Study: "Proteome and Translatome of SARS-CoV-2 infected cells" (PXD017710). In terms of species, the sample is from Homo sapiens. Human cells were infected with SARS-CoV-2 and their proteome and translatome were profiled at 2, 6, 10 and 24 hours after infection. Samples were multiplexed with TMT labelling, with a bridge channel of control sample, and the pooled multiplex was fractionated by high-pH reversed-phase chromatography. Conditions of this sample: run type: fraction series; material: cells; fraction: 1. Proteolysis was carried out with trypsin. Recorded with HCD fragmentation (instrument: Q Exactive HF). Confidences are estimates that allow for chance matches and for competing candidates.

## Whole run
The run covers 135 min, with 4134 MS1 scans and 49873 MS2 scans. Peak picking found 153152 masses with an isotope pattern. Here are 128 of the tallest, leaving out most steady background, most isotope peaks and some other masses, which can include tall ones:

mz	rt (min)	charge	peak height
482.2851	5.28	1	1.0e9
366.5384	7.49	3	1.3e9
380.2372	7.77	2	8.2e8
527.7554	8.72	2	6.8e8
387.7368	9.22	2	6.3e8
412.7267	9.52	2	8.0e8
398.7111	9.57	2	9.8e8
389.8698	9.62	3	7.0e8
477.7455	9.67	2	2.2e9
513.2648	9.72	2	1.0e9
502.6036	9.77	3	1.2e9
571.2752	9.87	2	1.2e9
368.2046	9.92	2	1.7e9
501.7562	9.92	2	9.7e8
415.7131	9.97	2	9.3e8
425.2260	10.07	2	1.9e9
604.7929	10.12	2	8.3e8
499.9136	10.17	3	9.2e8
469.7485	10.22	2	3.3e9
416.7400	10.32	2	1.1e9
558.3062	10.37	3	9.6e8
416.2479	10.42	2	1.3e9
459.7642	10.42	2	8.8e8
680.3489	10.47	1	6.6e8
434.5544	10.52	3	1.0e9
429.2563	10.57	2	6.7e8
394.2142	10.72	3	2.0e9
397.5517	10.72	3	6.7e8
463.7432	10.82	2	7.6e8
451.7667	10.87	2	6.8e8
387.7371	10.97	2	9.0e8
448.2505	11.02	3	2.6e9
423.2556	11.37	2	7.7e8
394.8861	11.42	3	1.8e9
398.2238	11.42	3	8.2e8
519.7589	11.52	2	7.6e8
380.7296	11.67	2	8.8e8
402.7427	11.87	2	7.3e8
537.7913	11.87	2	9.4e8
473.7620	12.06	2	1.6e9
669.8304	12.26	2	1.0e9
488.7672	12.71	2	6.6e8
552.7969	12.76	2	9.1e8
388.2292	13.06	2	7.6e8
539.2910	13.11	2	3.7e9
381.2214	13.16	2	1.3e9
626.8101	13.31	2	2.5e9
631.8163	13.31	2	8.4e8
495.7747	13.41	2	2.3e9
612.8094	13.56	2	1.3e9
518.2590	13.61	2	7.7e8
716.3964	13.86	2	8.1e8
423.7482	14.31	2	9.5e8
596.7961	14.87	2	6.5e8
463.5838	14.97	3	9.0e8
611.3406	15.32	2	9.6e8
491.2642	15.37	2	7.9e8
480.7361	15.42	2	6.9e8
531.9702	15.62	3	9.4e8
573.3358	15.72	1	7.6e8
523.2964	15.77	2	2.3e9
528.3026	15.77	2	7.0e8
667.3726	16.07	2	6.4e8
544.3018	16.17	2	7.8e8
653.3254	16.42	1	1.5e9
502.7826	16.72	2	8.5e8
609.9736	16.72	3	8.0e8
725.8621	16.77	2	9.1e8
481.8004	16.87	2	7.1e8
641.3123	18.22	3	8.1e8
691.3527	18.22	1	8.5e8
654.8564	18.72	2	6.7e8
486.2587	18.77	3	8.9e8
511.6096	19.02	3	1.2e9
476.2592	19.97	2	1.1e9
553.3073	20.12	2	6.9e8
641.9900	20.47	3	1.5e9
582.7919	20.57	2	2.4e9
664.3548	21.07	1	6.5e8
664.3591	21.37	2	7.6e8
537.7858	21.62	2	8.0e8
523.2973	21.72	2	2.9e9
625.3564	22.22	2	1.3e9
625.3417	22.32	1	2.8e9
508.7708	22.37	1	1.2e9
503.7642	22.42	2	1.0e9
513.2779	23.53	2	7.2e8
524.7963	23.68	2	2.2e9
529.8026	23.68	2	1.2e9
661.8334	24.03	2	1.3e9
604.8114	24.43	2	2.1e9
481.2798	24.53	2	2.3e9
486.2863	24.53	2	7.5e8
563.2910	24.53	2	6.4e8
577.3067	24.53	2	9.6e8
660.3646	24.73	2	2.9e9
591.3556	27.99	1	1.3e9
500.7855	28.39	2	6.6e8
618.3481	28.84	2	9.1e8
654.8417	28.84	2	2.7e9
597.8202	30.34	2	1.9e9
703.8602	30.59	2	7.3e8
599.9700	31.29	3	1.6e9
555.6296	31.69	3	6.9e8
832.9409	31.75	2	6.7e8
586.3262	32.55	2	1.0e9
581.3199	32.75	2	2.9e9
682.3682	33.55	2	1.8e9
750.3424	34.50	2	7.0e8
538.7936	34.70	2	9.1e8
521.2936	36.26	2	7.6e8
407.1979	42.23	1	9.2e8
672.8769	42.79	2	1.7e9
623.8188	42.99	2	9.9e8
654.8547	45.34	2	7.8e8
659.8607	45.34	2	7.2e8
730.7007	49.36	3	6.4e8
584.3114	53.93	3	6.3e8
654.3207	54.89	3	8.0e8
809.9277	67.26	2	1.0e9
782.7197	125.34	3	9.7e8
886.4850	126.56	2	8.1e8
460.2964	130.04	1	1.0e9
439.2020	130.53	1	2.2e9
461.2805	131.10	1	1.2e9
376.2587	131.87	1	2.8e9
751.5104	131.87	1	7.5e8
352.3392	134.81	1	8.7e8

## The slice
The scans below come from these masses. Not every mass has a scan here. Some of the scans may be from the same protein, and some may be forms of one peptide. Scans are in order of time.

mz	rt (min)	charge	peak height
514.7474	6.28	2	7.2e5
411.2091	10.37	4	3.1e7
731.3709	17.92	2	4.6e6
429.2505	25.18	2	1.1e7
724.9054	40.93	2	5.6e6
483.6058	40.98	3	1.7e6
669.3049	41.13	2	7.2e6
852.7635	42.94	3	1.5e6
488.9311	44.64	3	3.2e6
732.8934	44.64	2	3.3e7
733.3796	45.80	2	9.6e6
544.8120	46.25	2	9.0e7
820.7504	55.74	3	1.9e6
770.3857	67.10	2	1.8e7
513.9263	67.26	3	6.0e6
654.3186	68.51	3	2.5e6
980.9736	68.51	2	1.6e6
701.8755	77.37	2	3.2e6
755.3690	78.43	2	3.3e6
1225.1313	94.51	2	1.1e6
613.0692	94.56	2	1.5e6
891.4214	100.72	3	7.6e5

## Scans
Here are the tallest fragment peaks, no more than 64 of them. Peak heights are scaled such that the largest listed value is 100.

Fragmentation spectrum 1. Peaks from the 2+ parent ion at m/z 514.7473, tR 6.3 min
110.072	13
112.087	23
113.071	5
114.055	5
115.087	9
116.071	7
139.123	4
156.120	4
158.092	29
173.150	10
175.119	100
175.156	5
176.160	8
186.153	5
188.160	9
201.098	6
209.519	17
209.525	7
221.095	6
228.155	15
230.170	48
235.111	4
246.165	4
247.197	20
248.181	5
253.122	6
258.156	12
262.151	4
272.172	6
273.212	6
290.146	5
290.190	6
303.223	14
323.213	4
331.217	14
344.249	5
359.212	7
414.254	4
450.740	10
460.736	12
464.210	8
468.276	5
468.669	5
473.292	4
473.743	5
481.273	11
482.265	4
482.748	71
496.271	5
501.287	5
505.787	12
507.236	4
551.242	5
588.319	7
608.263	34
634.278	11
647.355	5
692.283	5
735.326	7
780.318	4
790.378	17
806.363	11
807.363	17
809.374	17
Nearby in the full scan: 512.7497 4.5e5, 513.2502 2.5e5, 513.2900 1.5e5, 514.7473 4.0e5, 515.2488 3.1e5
Best hit: (tmt)-TM(ox)SSSDR (almost certain)
Source protein: Transcription initiation factor IIB (GTF2B, Q00403)
Matched peaks:
| m/z | ion |
|---|---|
| 175.119 | y1+ |
| 482.748 | precursor-CH4SO++ |
| 230.170 | cleaved tag |
| 158.092 | y1-NH3+ |
| 112.087 | imm R-NH3 |
| 790.378 | b6-CH4SO+ |
| 303.223 | a1+ |
| 331.217 | b1+ |
| 634.278 | y6-CH4SO+ |
| 464.210 | y4+ |
| 588.319 | b4-CH4SO+ |
| 290.146 | y2+ |
| 551.242 | y5+ |
| 501.287 | b3-CH4SO+ |
| 414.254 | b2-CH4SO+ |

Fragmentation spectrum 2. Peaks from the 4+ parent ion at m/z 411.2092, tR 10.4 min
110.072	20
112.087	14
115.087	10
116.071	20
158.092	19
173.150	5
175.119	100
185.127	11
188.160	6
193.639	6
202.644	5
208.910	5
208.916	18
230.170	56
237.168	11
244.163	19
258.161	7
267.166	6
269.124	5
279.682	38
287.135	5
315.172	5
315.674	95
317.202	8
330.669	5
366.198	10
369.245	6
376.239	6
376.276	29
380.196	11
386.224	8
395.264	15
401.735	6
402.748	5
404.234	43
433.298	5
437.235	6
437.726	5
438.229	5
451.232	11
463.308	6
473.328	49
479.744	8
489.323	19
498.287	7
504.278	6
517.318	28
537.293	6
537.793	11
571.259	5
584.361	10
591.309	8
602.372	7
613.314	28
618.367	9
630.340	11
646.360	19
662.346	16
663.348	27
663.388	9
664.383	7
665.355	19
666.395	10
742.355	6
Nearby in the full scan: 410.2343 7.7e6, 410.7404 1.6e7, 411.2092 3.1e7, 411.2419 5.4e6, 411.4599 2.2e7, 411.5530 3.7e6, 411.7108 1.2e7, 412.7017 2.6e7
Best hit: (tmt)-DREAAEGLGSHDR (highly likely)
Source protein: Calpain-2 catalytic subunit (CAPN2, P17655)
Matched peaks:
| m/z | ion |
|---|---|
| 175.119 | y1+ |
| 315.674 | b3++ |
| 230.170 | cleaved tag |
| 613.314 | b3-NH3+ |
| 110.072 | imm H |
| 158.092 | y1-NH3+ |
| 112.087 | imm R-NH3 |
| 451.232 | b6++ |
| 630.340 | b3+ |
| 317.202 | a1+ |
| 479.744 | b7++ |
| 571.259 | y5+ |

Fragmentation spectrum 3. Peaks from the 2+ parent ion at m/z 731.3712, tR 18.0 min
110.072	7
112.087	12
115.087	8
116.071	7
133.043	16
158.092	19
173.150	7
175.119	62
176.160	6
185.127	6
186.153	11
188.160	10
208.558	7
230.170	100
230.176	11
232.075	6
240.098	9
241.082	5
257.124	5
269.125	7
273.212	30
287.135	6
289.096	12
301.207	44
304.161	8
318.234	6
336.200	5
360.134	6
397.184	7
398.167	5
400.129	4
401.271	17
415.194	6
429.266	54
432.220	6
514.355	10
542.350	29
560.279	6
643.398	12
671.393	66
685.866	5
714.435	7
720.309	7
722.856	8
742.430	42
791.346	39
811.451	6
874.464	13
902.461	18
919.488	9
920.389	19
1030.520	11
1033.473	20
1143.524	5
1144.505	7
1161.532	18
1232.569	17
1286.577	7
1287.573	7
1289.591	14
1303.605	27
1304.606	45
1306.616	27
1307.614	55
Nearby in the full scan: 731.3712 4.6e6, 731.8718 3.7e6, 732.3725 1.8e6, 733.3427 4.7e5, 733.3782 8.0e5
Best hit: (tmt)-AQLEAC(cam)QQER (almost certain)
Source protein: 2'-5'-oligoadenylate synthase 3 (OAS3, Q9Y6K5)
Matched peaks:
| m/z | ion |
|---|---|
| 230.170 | cleaved tag |
| 671.393 | b4+ |
| 175.119 | y1+ |
| 429.266 | b2+ |
| 301.207 | b1+ |
| 742.430 | b5+ |
| 791.346 | y6+ |
| 273.212 | a1+ |
| 542.350 | b3+ |
| 1033.473 | y8+ |
| 920.389 | y7+ |
| 158.092 | y1-NH3+ |
| 1161.532 | y9+ |
| 902.461 | b6+ |
| 401.271 | a2+ |
| 133.043 | imm C(cam) |
| 874.464 | a6+ |
| 289.096 | int(C(cam)Q) |
| 643.398 | a4+ |
| 112.087 | imm R-NH3 |
| 1030.520 | b7+ |
| 514.355 | a3+ |
| 304.161 | y2+ |
| 722.856 | precursor-NH3++ |
| 1144.505 | y9-NH3+ |
| 720.309 | y5+ |
| 714.435 | a5+ |
| 360.134 | int(AC(cam)Q) |
| 560.279 | y4+ |
| 232.075 | int(AC(cam)) |
| 432.220 | y3+ |
| 415.194 | y3-NH3+ |
| 287.135 | y2-NH3+ |
| 1143.524 | y9-H2O+ |
| 257.124 | int(QQ) |

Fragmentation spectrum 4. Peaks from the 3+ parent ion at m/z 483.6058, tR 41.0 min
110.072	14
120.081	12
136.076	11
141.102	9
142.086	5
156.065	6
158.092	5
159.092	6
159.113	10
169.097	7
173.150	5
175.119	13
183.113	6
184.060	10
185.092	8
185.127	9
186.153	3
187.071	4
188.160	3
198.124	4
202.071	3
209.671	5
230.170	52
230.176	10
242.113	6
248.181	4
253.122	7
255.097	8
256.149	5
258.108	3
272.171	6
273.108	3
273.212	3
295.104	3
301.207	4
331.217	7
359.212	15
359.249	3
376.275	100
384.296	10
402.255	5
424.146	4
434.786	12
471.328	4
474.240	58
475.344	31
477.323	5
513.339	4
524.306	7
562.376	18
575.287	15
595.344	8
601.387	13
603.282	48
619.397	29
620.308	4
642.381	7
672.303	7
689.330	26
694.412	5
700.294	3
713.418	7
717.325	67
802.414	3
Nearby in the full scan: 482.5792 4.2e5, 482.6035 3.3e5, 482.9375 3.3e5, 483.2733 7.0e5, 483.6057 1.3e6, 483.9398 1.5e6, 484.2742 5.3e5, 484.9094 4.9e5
Best hit: (tmt)-EDENLGSVK(tmt) (almost certain)
Source protein: E3 ubiquitin-protein ligase HECTD3 (HECTD3, Q5T447)
Matched peaks:
| m/z | ion |
|---|---|
| 376.275 | y1+ |
| 717.325 | b4+ |
| 474.240 | b2+ |
| 230.170 | cleaved tag |
| 603.282 | b3+ |
| 475.344 | y2+ |
| 619.397 | y4+ |
| 689.330 | a4+ |
| 562.376 | y3+ |
| 575.287 | a3+ |
| 359.212 | b1+ |
| 601.387 | y4-H2O+ |
| 331.217 | a1+ |
| 359.249 | y1-NH3+ |
| 700.294 | b4-NH3+ |

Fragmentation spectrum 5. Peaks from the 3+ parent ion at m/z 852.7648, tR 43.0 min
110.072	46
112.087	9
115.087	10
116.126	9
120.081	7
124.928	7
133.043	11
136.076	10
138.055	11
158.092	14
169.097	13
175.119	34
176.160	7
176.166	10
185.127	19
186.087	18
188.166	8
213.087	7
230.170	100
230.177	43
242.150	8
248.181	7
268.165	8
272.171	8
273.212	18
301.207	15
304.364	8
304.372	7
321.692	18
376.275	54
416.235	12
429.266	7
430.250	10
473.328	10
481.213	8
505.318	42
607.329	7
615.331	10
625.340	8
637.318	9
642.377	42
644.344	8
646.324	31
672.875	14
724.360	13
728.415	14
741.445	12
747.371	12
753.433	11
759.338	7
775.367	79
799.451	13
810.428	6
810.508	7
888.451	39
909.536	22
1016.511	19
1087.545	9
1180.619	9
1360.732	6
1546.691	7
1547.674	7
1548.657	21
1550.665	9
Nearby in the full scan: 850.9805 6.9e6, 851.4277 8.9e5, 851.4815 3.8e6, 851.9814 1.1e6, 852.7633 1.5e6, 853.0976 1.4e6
Best hit: (tmt)-GETEELQANAC(cam)TNPAVHEK(tmt) (almost certain)
Source protein: Ubiquinone biosynthesis O-methyltransferase, mitochondrial (COQ3, Q9NZJ6)
Matched peaks:
| m/z | ion |
|---|---|
| 230.170 | cleaved tag |
| 775.367 | b5+ |
| 376.275 | y1+ |
| 110.072 | imm H |
| 505.318 | y2+ |
| 642.377 | y3+ |
| 888.451 | b6+ |
| 646.324 | b4+ |
| 909.536 | y6+ |
| 1016.511 | b7+ |
| 321.692 | y3++ |
| 186.087 | int(AN) |
| 158.092 | int(AN-CO) |
| 169.097 | int(PA) |
| 741.445 | y4+ |
| 747.371 | a5+ |
| 416.235 | b2+ |
| 133.043 | imm C(cam) |
| 1087.545 | b8+ |
| 268.165 | int(PAV) |
| 242.150 | int(LQ) |

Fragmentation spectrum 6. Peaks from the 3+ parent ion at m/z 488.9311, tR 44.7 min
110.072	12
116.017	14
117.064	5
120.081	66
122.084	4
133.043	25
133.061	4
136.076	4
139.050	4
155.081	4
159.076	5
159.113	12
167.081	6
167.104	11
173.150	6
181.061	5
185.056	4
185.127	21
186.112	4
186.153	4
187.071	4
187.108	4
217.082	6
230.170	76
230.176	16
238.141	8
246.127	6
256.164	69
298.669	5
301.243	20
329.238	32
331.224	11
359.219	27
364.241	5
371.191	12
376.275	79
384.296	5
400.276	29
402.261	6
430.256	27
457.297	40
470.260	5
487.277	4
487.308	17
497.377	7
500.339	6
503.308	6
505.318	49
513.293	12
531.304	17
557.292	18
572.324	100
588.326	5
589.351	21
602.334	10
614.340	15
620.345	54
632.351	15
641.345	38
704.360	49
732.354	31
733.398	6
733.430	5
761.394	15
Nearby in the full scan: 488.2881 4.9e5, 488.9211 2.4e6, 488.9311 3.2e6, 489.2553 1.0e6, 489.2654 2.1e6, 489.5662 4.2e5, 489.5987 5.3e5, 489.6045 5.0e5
Best hit: (tmt)-VAGDC(cam)LDEK(tmt) (almost certain)
Source protein: Leucine-rich repeat-containing protein 59 (LRRC59, Q96AG4)
Matched peaks:
| m/z | ion |
|---|---|
| 572.324 | b4+ |
| 376.275 | y1+ |
| 230.170 | cleaved tag |
| 620.345 | y3+ |
| 704.360 | a5+ |
| 505.318 | y2+ |
| 457.297 | b3+ |
| 329.238 | b1+ |
| 732.354 | b5+ |
| 400.276 | b2+ |
| 133.043 | imm C(cam) |
| 301.243 | a1+ |
| 487.308 | y2-H2O+ |
| 602.334 | y3-H2O+ |
| 733.430 | y4+ |

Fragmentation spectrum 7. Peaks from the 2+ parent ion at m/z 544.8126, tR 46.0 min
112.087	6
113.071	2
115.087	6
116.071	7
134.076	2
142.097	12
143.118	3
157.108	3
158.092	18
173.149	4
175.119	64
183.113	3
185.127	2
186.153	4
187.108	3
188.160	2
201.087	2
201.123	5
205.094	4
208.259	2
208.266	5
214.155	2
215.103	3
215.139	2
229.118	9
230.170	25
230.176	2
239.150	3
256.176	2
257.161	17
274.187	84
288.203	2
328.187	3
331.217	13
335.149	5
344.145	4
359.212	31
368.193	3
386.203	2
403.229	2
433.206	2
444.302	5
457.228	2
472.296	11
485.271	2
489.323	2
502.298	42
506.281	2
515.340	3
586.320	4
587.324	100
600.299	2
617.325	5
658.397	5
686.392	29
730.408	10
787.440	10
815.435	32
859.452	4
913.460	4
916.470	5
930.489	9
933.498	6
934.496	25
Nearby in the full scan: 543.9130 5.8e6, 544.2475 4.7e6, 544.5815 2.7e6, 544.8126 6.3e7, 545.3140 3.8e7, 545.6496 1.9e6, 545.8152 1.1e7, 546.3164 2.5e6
Best hit: (tmt)-EIDVEVR (almost certain)
Source protein: Pyruvate dehydrogenase E1 component subunit alpha, somatic form, mitochondrial (PDHA1, P08559)
Matched peaks:
| m/z | ion |
|---|---|
| 587.324 | b3+ |
| 274.187 | y2+ |
| 175.119 | y1+ |
| 502.298 | y4+ |
| 815.435 | b5+ |
| 359.212 | b1+ |
| 686.392 | b4+ |
| 230.170 | cleaved tag |
| 158.092 | y1-NH3+ |
| 257.161 | y2-NH3+ |
| 331.217 | a1+ |
| 472.296 | b2+ |
| 787.440 | a5+ |
| 730.408 | y6+ |
| 229.118 | int(ID) |
| 112.087 | imm R-NH3 |
| 444.302 | a2+ |
| 617.325 | y5+ |
| 201.123 | int(ID-CO) |
| 658.397 | a4+ |
| 344.145 | int(DVE) |
| 187.108 | int(DV-CO) |
| 157.108 | y1-H2O+ |
| 328.187 | int(IDV) |
| 215.103 | int(DV) |
| 403.229 | y3+ |
| 386.203 | y3-NH3+ |
| 600.299 | y5-NH3+ |
| 457.228 | int(IDVE) |
| 256.176 | y2-H2O+ |
| 485.271 | y4-NH3+ |

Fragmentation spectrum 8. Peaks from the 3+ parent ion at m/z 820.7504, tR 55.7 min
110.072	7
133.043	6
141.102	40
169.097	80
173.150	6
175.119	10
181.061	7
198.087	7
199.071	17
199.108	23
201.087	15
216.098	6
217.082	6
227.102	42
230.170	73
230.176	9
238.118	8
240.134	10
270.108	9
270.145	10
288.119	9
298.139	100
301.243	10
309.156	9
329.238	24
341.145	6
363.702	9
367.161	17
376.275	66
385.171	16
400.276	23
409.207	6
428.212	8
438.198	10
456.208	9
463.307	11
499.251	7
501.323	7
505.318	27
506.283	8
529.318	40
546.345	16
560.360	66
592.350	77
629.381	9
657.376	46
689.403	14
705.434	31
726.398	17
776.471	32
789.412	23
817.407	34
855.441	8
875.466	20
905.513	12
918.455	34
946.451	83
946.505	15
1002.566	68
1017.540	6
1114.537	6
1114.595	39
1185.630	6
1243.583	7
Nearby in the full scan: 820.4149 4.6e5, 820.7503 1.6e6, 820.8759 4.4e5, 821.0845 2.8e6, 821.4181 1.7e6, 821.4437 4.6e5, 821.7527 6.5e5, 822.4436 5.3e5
Best hit: (tmt)-VAEQC(cam)EPAESQPEALSEK(tmt) (almost certain)
Source protein: TATA element modulatory factor (TMF1, P82094)
Matched peaks:
| m/z | ion |
|---|---|
| 298.139 | int(EPA) |
| 946.451 | b6+ |
| 169.097 | int(PA) |
| 592.350 | y3+ |
| 230.170 | cleaved tag |
| 1002.566 | y7+ |
| 376.275 | y1+ |
| 657.376 | b4+ |
| 227.102 | int(EP) |
| 141.102 | int(PA-CO) |
| 529.318 | b3+ |
| 817.407 | b5+ |
| 918.455 | a6+ |
| 776.471 | y5+ |
| 705.434 | y4+ |
| 505.318 | y2+ |
| 329.238 | b1+ |
| 789.412 | a5+ |
| 199.108 | int(EP-CO) |
| 400.276 | b2+ |
| 199.071 | int(ES-H2O) |
| 385.171 | int(PAES) |
| 201.087 | int(AE) |
| 905.513 | y6+ |
| 301.243 | a1+ |
| 288.119 | int(AES) |
| 629.381 | a4+ |
| 270.108 | int(AES-H2O) |
| 198.087 | int(SQ-H2O) |
| 501.323 | a3+ |
| 1243.583 | b9+ |
| 216.098 | int(SQ) |
| 217.082 | int(ES) |
| 133.043 | imm C(cam) |
| 1114.537 | b8+ |

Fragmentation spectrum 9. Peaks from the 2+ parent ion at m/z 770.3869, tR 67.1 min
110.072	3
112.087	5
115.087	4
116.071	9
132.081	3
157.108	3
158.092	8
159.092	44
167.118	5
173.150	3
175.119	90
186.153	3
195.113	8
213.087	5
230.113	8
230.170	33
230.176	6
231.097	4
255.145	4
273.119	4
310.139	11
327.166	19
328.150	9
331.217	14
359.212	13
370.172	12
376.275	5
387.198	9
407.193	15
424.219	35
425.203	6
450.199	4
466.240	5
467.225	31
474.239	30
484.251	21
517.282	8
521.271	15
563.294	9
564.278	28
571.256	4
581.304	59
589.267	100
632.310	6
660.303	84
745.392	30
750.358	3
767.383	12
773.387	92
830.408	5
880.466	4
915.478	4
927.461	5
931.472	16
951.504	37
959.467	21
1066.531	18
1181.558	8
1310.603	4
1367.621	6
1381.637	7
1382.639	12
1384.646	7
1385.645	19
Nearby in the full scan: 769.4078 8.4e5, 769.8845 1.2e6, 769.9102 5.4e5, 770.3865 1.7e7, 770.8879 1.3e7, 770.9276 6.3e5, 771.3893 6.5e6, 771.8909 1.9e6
Best hit: (tmt)-EDDALWPPPDR (almost certain)
Source protein: Protein mago nashi homolog 2 (MAGOHB, Q96A72) (or a close relative)
Matched peaks:
| m/z | ion |
|---|---|
| 589.267 | b3+ |
| 773.387 | b5+ |
| 175.119 | y1+ |
| 660.303 | b4+ |
| 581.304 | y5+ |
| 159.092 | imm W |
| 951.504 | y8+ |
| 230.170 | cleaved tag |
| 467.225 | y4-NH3+ |
| 745.392 | a5+ |
| 474.239 | b2+ |
| 564.278 | y5-NH3+ |
| 484.251 | y4+ |
| 959.467 | b6+ |
| 1066.531 | y9+ |
| 931.472 | a6+ |
| 407.193 | int(PPPD) |
| 331.217 | a1+ |
| 359.212 | b1+ |
| 767.383 | y6+ |
| 370.172 | y3-NH3+ |
| 310.139 | int(PPD) |
| 563.294 | y5-H2O+ |
| 387.198 | y3+ |
| 1181.558 | y10+ |
| 195.113 | int(PP) |
| 158.092 | y1-NH3+ |
| 632.310 | a4+ |
| 466.240 | y4-H2O+ |
| 213.087 | int(PD) |
| 112.087 | imm R-NH3 |
| 167.118 | int(PP-CO) |
| 273.119 | y2-NH3+ |
| 880.466 | y7+ |
| 571.256 | b3-H2O+ |
| 157.108 | y1-H2O+ |
| 750.358 | y6-NH3+ |

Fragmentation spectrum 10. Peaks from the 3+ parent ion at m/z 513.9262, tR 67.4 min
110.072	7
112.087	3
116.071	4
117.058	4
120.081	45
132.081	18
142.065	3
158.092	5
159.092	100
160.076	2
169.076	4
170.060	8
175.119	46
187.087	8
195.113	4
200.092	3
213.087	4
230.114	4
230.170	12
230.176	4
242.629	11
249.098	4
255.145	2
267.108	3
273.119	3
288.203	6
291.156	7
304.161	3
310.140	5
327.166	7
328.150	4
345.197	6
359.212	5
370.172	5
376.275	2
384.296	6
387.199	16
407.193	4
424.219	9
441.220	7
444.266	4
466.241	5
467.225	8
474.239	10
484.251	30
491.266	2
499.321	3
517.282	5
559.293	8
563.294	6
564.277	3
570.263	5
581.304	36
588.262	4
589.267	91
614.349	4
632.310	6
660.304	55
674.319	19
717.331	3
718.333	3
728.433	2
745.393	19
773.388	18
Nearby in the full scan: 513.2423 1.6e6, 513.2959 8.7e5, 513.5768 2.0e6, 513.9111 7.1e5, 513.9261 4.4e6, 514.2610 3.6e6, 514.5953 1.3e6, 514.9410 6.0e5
Same neutral mass as scan 9, at another charge and at about the same time. Shared peaks include scan 9's b2+, b3+, b4+, b5+, y1+, y3+, y4+ and y5+.
Best hit: (tmt)-EDDALWPPPDR (almost certain)
Source protein: Protein mago nashi homolog 2 (MAGOHB, Q96A72) (or a close relative)
Matched peaks:
| m/z | ion |
|---|---|
| 159.092 | imm W |
| 589.267 | b3+ |
| 660.304 | b4+ |
| 175.119 | y1+ |
| 581.304 | y5+ |
| 484.251 | y4+ |
| 745.393 | a5+ |
| 773.388 | b5+ |
| 387.199 | y3+ |
| 230.170 | cleaved tag |
| 242.629 | y4++ |
| 474.239 | b2+ |
| 467.225 | y4-NH3+ |
| 291.156 | y5++ |
| 563.294 | y5-H2O+ |
| 632.310 | a4+ |
| 370.172 | y3-NH3+ |
| 158.092 | y1-NH3+ |
| 359.212 | b1+ |
| 466.241 | y4-H2O+ |
| 310.140 | int(PPD) |
| 213.087 | int(PD) |
| 407.193 | int(PPPD) |
| 195.113 | int(PP) |
| 564.277 | y5-NH3+ |
| 112.087 | imm R-NH3 |
| 273.119 | y2-NH3+ |
Probable second peptide in the scan: (tmt)-DVDDFFEHER (3+), giving y2+ 304.161, y3+ 441.220, b2+ 444.266, b3+ 559.293, y4+ 570.263, b4+ 674.319, y5+ 717.331

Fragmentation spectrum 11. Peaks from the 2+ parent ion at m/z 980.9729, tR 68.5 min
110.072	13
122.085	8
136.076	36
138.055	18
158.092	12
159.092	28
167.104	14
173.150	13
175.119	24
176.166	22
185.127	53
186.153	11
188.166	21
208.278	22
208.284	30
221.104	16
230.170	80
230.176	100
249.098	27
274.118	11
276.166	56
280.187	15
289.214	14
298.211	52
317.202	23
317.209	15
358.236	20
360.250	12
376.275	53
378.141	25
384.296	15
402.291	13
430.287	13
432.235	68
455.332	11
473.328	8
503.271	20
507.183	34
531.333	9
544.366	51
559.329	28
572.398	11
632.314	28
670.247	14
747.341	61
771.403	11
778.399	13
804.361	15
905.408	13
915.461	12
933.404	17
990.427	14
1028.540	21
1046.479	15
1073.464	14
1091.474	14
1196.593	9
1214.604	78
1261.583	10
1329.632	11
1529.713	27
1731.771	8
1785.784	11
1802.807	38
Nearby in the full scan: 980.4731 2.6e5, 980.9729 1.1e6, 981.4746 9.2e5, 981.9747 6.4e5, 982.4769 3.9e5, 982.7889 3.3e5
Best hit: (tmt)-SIEPGSDYYELSDTR (highly likely)
Source protein: Microtubule-associated protein 2 (MAP2, P11137)
Matched peaks:
| m/z | ion |
|---|---|
| 230.170 | cleaved tag |
| 276.166 | y2+ |
| 136.076 | imm Y |
| 559.329 | b3+ |
| 175.119 | y1+ |
| 317.202 | b1+ |
| 1046.479 | y8+ |
| 430.287 | b2+ |
| 402.291 | a2+ |
| 915.461 | b7+ |
| 158.092 | y1-NH3+ |
| 531.333 | a3+ |

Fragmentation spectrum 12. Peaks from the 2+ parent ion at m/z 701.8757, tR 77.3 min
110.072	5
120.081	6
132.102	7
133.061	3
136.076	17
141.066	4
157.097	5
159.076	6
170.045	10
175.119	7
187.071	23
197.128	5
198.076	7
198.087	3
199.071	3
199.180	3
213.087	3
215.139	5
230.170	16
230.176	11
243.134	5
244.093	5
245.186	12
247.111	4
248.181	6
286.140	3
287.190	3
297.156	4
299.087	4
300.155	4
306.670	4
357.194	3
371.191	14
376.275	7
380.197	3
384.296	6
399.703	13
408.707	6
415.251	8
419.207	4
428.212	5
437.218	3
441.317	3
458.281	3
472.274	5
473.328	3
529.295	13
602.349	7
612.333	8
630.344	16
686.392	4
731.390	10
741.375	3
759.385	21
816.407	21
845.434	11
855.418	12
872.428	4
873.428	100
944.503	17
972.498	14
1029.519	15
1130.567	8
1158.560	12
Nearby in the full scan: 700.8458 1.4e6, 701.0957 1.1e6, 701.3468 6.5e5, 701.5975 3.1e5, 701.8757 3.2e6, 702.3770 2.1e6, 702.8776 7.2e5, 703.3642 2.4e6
Best hit: (tmt)-GQGGTEGGVGELI (almost certain)
Source protein: Telomerase Cajal body protein 1 (WRAP53, Q9BUR4)
Matched peaks:
| m/z | ion |
|---|---|
| 873.428 | b8+ |
| 187.071 | int(EG) |
| 816.407 | b7+ |
| 759.385 | b6+ |
| 944.503 | a9+ |
| 630.344 | b5+ |
| 230.170 | cleaved tag |
| 1029.519 | b10+ |
| 972.498 | b9+ |
| 529.295 | b4+ |
| 245.186 | y2+ |
| 1158.560 | b11+ |
| 855.418 | b8-H2O+ |
| 845.434 | a8+ |
| 731.390 | a6+ |
| 612.333 | b5-H2O+ |
| 415.251 | b2+ |
| 1130.567 | a11+ |
| 602.349 | a5+ |
| 132.102 | y1+ |
| 159.076 | int(GT) |
| 472.274 | b3+ |
| 215.139 | int(EL-CO) |
| 157.097 | int(GV) |
| 243.134 | int(EL) |
| 244.093 | int(EGG) |
| 141.066 | int(GT-H2O) |
| 300.155 | int(GEL) |
| 287.190 | b1+ |
| 741.375 | b6-H2O+ |
| 286.140 | int(VGE) |

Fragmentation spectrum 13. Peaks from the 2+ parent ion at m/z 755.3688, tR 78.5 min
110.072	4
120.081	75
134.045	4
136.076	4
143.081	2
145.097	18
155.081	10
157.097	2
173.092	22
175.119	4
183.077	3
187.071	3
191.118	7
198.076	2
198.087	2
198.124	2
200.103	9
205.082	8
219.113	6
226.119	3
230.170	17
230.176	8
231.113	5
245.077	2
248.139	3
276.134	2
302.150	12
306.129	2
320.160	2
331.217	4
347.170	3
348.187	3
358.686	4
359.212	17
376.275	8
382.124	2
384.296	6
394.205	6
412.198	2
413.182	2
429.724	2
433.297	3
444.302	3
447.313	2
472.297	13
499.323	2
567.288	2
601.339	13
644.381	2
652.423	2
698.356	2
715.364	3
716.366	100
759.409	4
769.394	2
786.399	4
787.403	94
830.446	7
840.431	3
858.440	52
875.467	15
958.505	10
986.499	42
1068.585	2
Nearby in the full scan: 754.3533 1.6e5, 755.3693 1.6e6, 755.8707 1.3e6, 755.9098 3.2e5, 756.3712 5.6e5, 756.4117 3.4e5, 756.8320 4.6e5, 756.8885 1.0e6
Best hit: (tmt)-EIEDAAQFATAD (almost certain)
Source protein: Pyruvate dehydrogenase E1 component subunit alpha, somatic form, mitochondrial (PDHA1, P08559)
Matched peaks:
| m/z | ion |
|---|---|
| 716.366 | b4+ |
| 787.403 | b5+ |
| 120.081 | imm F |
| 858.440 | b6+ |
| 986.499 | b7+ |
| 173.092 | int(AT) |
| 145.097 | int(AT-CO) |
| 359.212 | b1+ |
| 230.170 | cleaved tag |
| 472.297 | b2+ |
| 601.339 | b3+ |
| 302.150 | int(FAT-H2O) |
| 155.081 | int(AT-H2O) |
| 958.505 | a7+ |
| 200.103 | int(AQ) |
| 205.082 | y2+ |
| 830.446 | a6+ |
| 191.118 | int(FA-CO) |
| 219.113 | int(FA) |
| 759.409 | a5+ |
| 134.045 | y1+ |
| 331.217 | a1+ |
| 444.302 | a2+ |
| 347.170 | int(AQF) |
| 840.431 | b6-H2O+ |
| 248.139 | int(QF-CO) |
| 187.071 | y2-H2O+ |
| 769.394 | b5-H2O+ |
| 698.356 | b4-H2O+ |
| 143.081 | int(AA) |
| 245.077 | int(ED) |
| 276.134 | int(QF) |
| 320.160 | int(FAT) |
| 306.129 | y3+ |

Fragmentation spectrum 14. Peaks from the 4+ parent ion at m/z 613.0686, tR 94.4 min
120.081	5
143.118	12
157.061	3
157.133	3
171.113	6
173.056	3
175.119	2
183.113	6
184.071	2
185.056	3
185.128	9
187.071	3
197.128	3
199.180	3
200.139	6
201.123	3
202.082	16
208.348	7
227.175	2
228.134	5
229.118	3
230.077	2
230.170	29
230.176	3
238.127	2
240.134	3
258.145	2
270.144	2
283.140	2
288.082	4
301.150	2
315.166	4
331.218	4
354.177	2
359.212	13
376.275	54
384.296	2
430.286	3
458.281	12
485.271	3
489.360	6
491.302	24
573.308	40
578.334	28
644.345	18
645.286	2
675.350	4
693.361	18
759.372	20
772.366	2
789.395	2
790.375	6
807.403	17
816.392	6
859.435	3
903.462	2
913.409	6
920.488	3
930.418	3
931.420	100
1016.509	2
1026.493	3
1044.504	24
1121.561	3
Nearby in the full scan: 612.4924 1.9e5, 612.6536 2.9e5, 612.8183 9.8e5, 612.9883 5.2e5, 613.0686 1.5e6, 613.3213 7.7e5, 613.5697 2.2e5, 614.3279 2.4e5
Best hit: (tmt)-EVDADGDLIAVSNLNDSDK(tmt) isolated at M+1 (almost certain)
Source protein: Gasdermin-E (GSDME, O60443)
Matched peaks:
| m/z | ion |
|---|---|
| 931.420 | b7+ |
| 376.275 | y1+ |
| 573.308 | b3+ |
| 230.170 | cleaved tag |
| 578.334 | y3+ |
| 1044.504 | b8+ |
| 491.302 | y2+ |
| 759.372 | b5+ |
| 693.361 | y4+ |
| 644.345 | b4+ |
| 807.403 | y5+ |
| 202.082 | int(SN) |
| 359.212 | b1+ |
| 458.281 | b2+ |
| 143.118 | int(AV-CO) |
| 185.128 | int(IA) |
| 171.113 | int(AV) |
| 913.409 | b7-H2O+ |
| 790.375 | y5-NH3+ |
| 200.139 | int(NL-CO) |
| 816.392 | b6+ |
| 228.134 | int(NL) |
| 315.166 | int(SNL) |
| 288.082 | int(DGD) |
| 675.350 | y4-H2O+ |
| 331.218 | a1+ |
| 173.056 | int(DG) |
| 1121.561 | y8+ |
| 187.071 | int(DA) |
| 430.286 | a2+ |
| 240.134 | int(AVS-H2O) |
| 157.133 | int(IA-CO) |
| 199.180 | int(LI-CO) |
| 201.123 | int(DL-CO) |
| 229.118 | int(DL) |
| 920.488 | y6+ |
| 1026.493 | b8-H2O+ |
| 230.077 | int(ND) |
| 283.140 | int(VSN-H2O) |
| 903.462 | y6-NH3+ |
| 301.150 | int(VSN) |
| 1016.509 | a8+ |
| 184.071 | int(SN-H2O) |
| 258.145 | int(AVS) |
| 227.175 | int(LI) |
| 789.395 | y5-H2O+ |

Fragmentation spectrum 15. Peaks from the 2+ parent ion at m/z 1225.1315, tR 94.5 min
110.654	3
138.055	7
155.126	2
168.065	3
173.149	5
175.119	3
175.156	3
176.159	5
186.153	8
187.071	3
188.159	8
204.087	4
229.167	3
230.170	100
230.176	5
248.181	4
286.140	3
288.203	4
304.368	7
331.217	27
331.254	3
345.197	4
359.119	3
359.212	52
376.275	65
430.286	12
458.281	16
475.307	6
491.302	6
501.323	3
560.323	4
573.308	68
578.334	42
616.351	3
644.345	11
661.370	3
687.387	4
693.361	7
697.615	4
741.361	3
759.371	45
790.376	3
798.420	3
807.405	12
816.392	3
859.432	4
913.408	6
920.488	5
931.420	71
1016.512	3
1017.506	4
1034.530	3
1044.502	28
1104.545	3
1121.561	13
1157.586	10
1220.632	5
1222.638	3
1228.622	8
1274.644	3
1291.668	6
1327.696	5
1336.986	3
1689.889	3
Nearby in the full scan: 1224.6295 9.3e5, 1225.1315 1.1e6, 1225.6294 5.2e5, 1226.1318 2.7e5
Best hit: (tmt)-EVDADGDLIAVSNLNDSDK(tmt) isolated at M+1 (almost certain)
Source protein: Gasdermin-E (GSDME, O60443)
Matched peaks:
| m/z | ion |
|---|---|
| 230.170 | cleaved tag |
| 931.420 | b7+ |
| 573.308 | b3+ |
| 376.275 | y1+ |
| 359.212 | b1+ |
| 759.371 | b5+ |
| 578.334 | y3+ |
| 1044.502 | b8+ |
| 331.217 | a1+ |
| 458.281 | b2+ |
| 1121.561 | y8+ |
| 430.286 | a2+ |
| 807.405 | y5+ |
| 644.345 | b4+ |
| 1157.586 | b9+ |
| 1228.622 | b10+ |
| 693.361 | y4+ |
| 913.408 | b7-H2O+ |
| 491.302 | y2+ |
| 1291.668 | y10+ |
| 920.488 | y6+ |
| 1220.632 | y9+ |
| 1327.696 | b11+ |
| 1017.506 | y7-NH3+ |
| 560.323 | y3-H2O+ |
| 816.392 | b6+ |
| 1034.530 | y7+ |
| 1016.512 | y7-H2O+ |
| 359.119 | int(DADG) |
| 741.361 | b5-H2O+ |
| 616.351 | a4+ |
| 187.071 | int(DA) |
| 1274.644 | y10-NH3+ |
| 1104.545 | y8-NH3+ |
| 1689.889 | y14+ |
| 286.140 | int(VDA) |
| 790.376 | y5-NH3+ |

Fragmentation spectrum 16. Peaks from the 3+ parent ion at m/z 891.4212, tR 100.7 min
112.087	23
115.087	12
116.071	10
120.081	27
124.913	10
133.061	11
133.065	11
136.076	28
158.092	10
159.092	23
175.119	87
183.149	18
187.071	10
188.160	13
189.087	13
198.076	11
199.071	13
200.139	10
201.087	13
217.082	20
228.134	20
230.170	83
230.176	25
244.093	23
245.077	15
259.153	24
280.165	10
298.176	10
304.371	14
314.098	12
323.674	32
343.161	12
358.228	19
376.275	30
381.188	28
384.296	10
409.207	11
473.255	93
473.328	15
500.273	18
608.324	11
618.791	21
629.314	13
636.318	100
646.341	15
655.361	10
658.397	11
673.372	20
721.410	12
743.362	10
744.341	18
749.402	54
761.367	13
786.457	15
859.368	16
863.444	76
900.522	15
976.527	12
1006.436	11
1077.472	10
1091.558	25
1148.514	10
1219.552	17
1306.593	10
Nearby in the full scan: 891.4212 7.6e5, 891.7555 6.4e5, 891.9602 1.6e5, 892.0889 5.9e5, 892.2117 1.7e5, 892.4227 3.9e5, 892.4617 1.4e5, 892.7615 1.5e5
Best hit: (tmt)-QDYINLDESEAAAFDDEWRR (almost certain)
Source protein: Myeloid leukemia factor 2 (MLF2, Q15773)
Matched peaks:
| m/z | ion |
|---|---|
| 636.318 | b3+ |
| 473.255 | b2+ |
| 175.119 | y1+ |
| 230.170 | cleaved tag |
| 863.444 | b5+ |
| 749.402 | b4+ |
| 323.674 | y4++ |
| 136.076 | imm Y |
| 381.188 | y5++ |
| 120.081 | imm F |
| 1091.558 | b7+ |
| 259.153 | y3++ |
| 159.092 | imm W |
| 112.087 | imm R-NH3 |
| 618.791 | y10++ |
| 217.082 | int(ES) |
| 228.134 | int(IN) |
| 358.228 | b1+ |
| 744.341 | y5-NH3+ |
| 500.273 | y3-NH3+ |
| 1219.552 | y10-NH3+ |
| 859.368 | y6-NH3+ |
| 245.077 | int(DE) |
| 646.341 | y4+ |
| 189.087 | int(ES-CO) |
| 199.071 | int(ES-H2O) |
| 761.367 | y5+ |
| 201.087 | int(EA) |
| 629.314 | y4-NH3+ |
| 976.527 | b6+ |
| 721.410 | a4+ |
| 343.161 | int(NLD) |
| 1006.436 | y7-NH3+ |
| 608.324 | a3+ |
| 1077.472 | y8-NH3+ |
| 1148.514 | y9-NH3+ |
| 743.362 | y5-H2O+ |
| 200.139 | int(IN-CO) |
| 158.092 | y1-NH3+ |

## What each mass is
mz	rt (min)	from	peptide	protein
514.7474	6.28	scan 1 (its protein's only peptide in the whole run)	(tmt)-TM(ox)SSSDR	GTF2B (rests on one peptide)
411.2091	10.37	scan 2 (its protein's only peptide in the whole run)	(tmt)-DREAAEGLGSHDR	CAPN2 (rests on one peptide)
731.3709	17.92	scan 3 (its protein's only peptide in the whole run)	(tmt)-AQLEAC(cam)QQER	OAS3 (rests on one peptide)
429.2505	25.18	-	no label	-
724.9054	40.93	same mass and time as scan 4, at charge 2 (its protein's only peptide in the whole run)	(tmt)-EDENLGSVK(tmt)	HECTD3 (rests on one peptide)
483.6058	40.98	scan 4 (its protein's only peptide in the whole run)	(tmt)-EDENLGSVK(tmt)	HECTD3 (rests on one peptide)
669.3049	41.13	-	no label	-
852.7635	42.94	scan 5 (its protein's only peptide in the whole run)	(tmt)-GETEELQANAC(cam)TNPAVHEK(tmt)	COQ3 (rests on one peptide)
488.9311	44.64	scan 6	(tmt)-VAGDC(cam)LDEK(tmt)	LRRC59
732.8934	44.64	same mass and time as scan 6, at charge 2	(tmt)-VAGDC(cam)LDEK(tmt)	LRRC59
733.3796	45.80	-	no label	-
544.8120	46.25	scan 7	(tmt)-EIDVEVR	PDHA1
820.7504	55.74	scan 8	(tmt)-VAEQC(cam)EPAESQPEALSEK(tmt)	TMF1
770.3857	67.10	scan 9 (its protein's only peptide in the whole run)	(tmt)-EDDALWPPPDR	MAGOHB (or a close relative) (rests on one peptide)
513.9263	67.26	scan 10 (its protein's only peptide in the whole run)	(tmt)-EDDALWPPPDR	MAGOHB (or a close relative) (rests on one peptide)
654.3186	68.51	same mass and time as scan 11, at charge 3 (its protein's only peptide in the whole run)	(tmt)-SIEPGSDYYELSDTR	MAP2 (rests on one peptide)
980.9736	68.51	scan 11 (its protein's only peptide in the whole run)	(tmt)-SIEPGSDYYELSDTR	MAP2 (rests on one peptide)
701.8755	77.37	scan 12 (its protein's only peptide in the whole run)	(tmt)-GQGGTEGGVGELI	WRAP53 (rests on one peptide)
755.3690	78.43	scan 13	(tmt)-EIEDAAQFATAD	PDHA1
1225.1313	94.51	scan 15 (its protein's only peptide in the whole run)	(tmt)-EVDADGDLIAVSNLNDSDK(tmt) isolated at M+1	GSDME (rests on one peptide)
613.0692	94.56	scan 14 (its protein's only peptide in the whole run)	(tmt)-EVDADGDLIAVSNLNDSDK(tmt) isolated at M+1	GSDME (rests on one peptide)
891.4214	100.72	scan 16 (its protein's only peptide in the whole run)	(tmt)-QDYINLDESEAAAFDDEWRR	MLF2 (rests on one peptide)

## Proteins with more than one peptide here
- Scans 7 and 13: 2 peptides of Pyruvate dehydrogenase E1 component subunit alpha, somatic form, mitochondrial (PDHA1, P08559). These scans cover residues 337-343 and 345-356 of its 390 residues.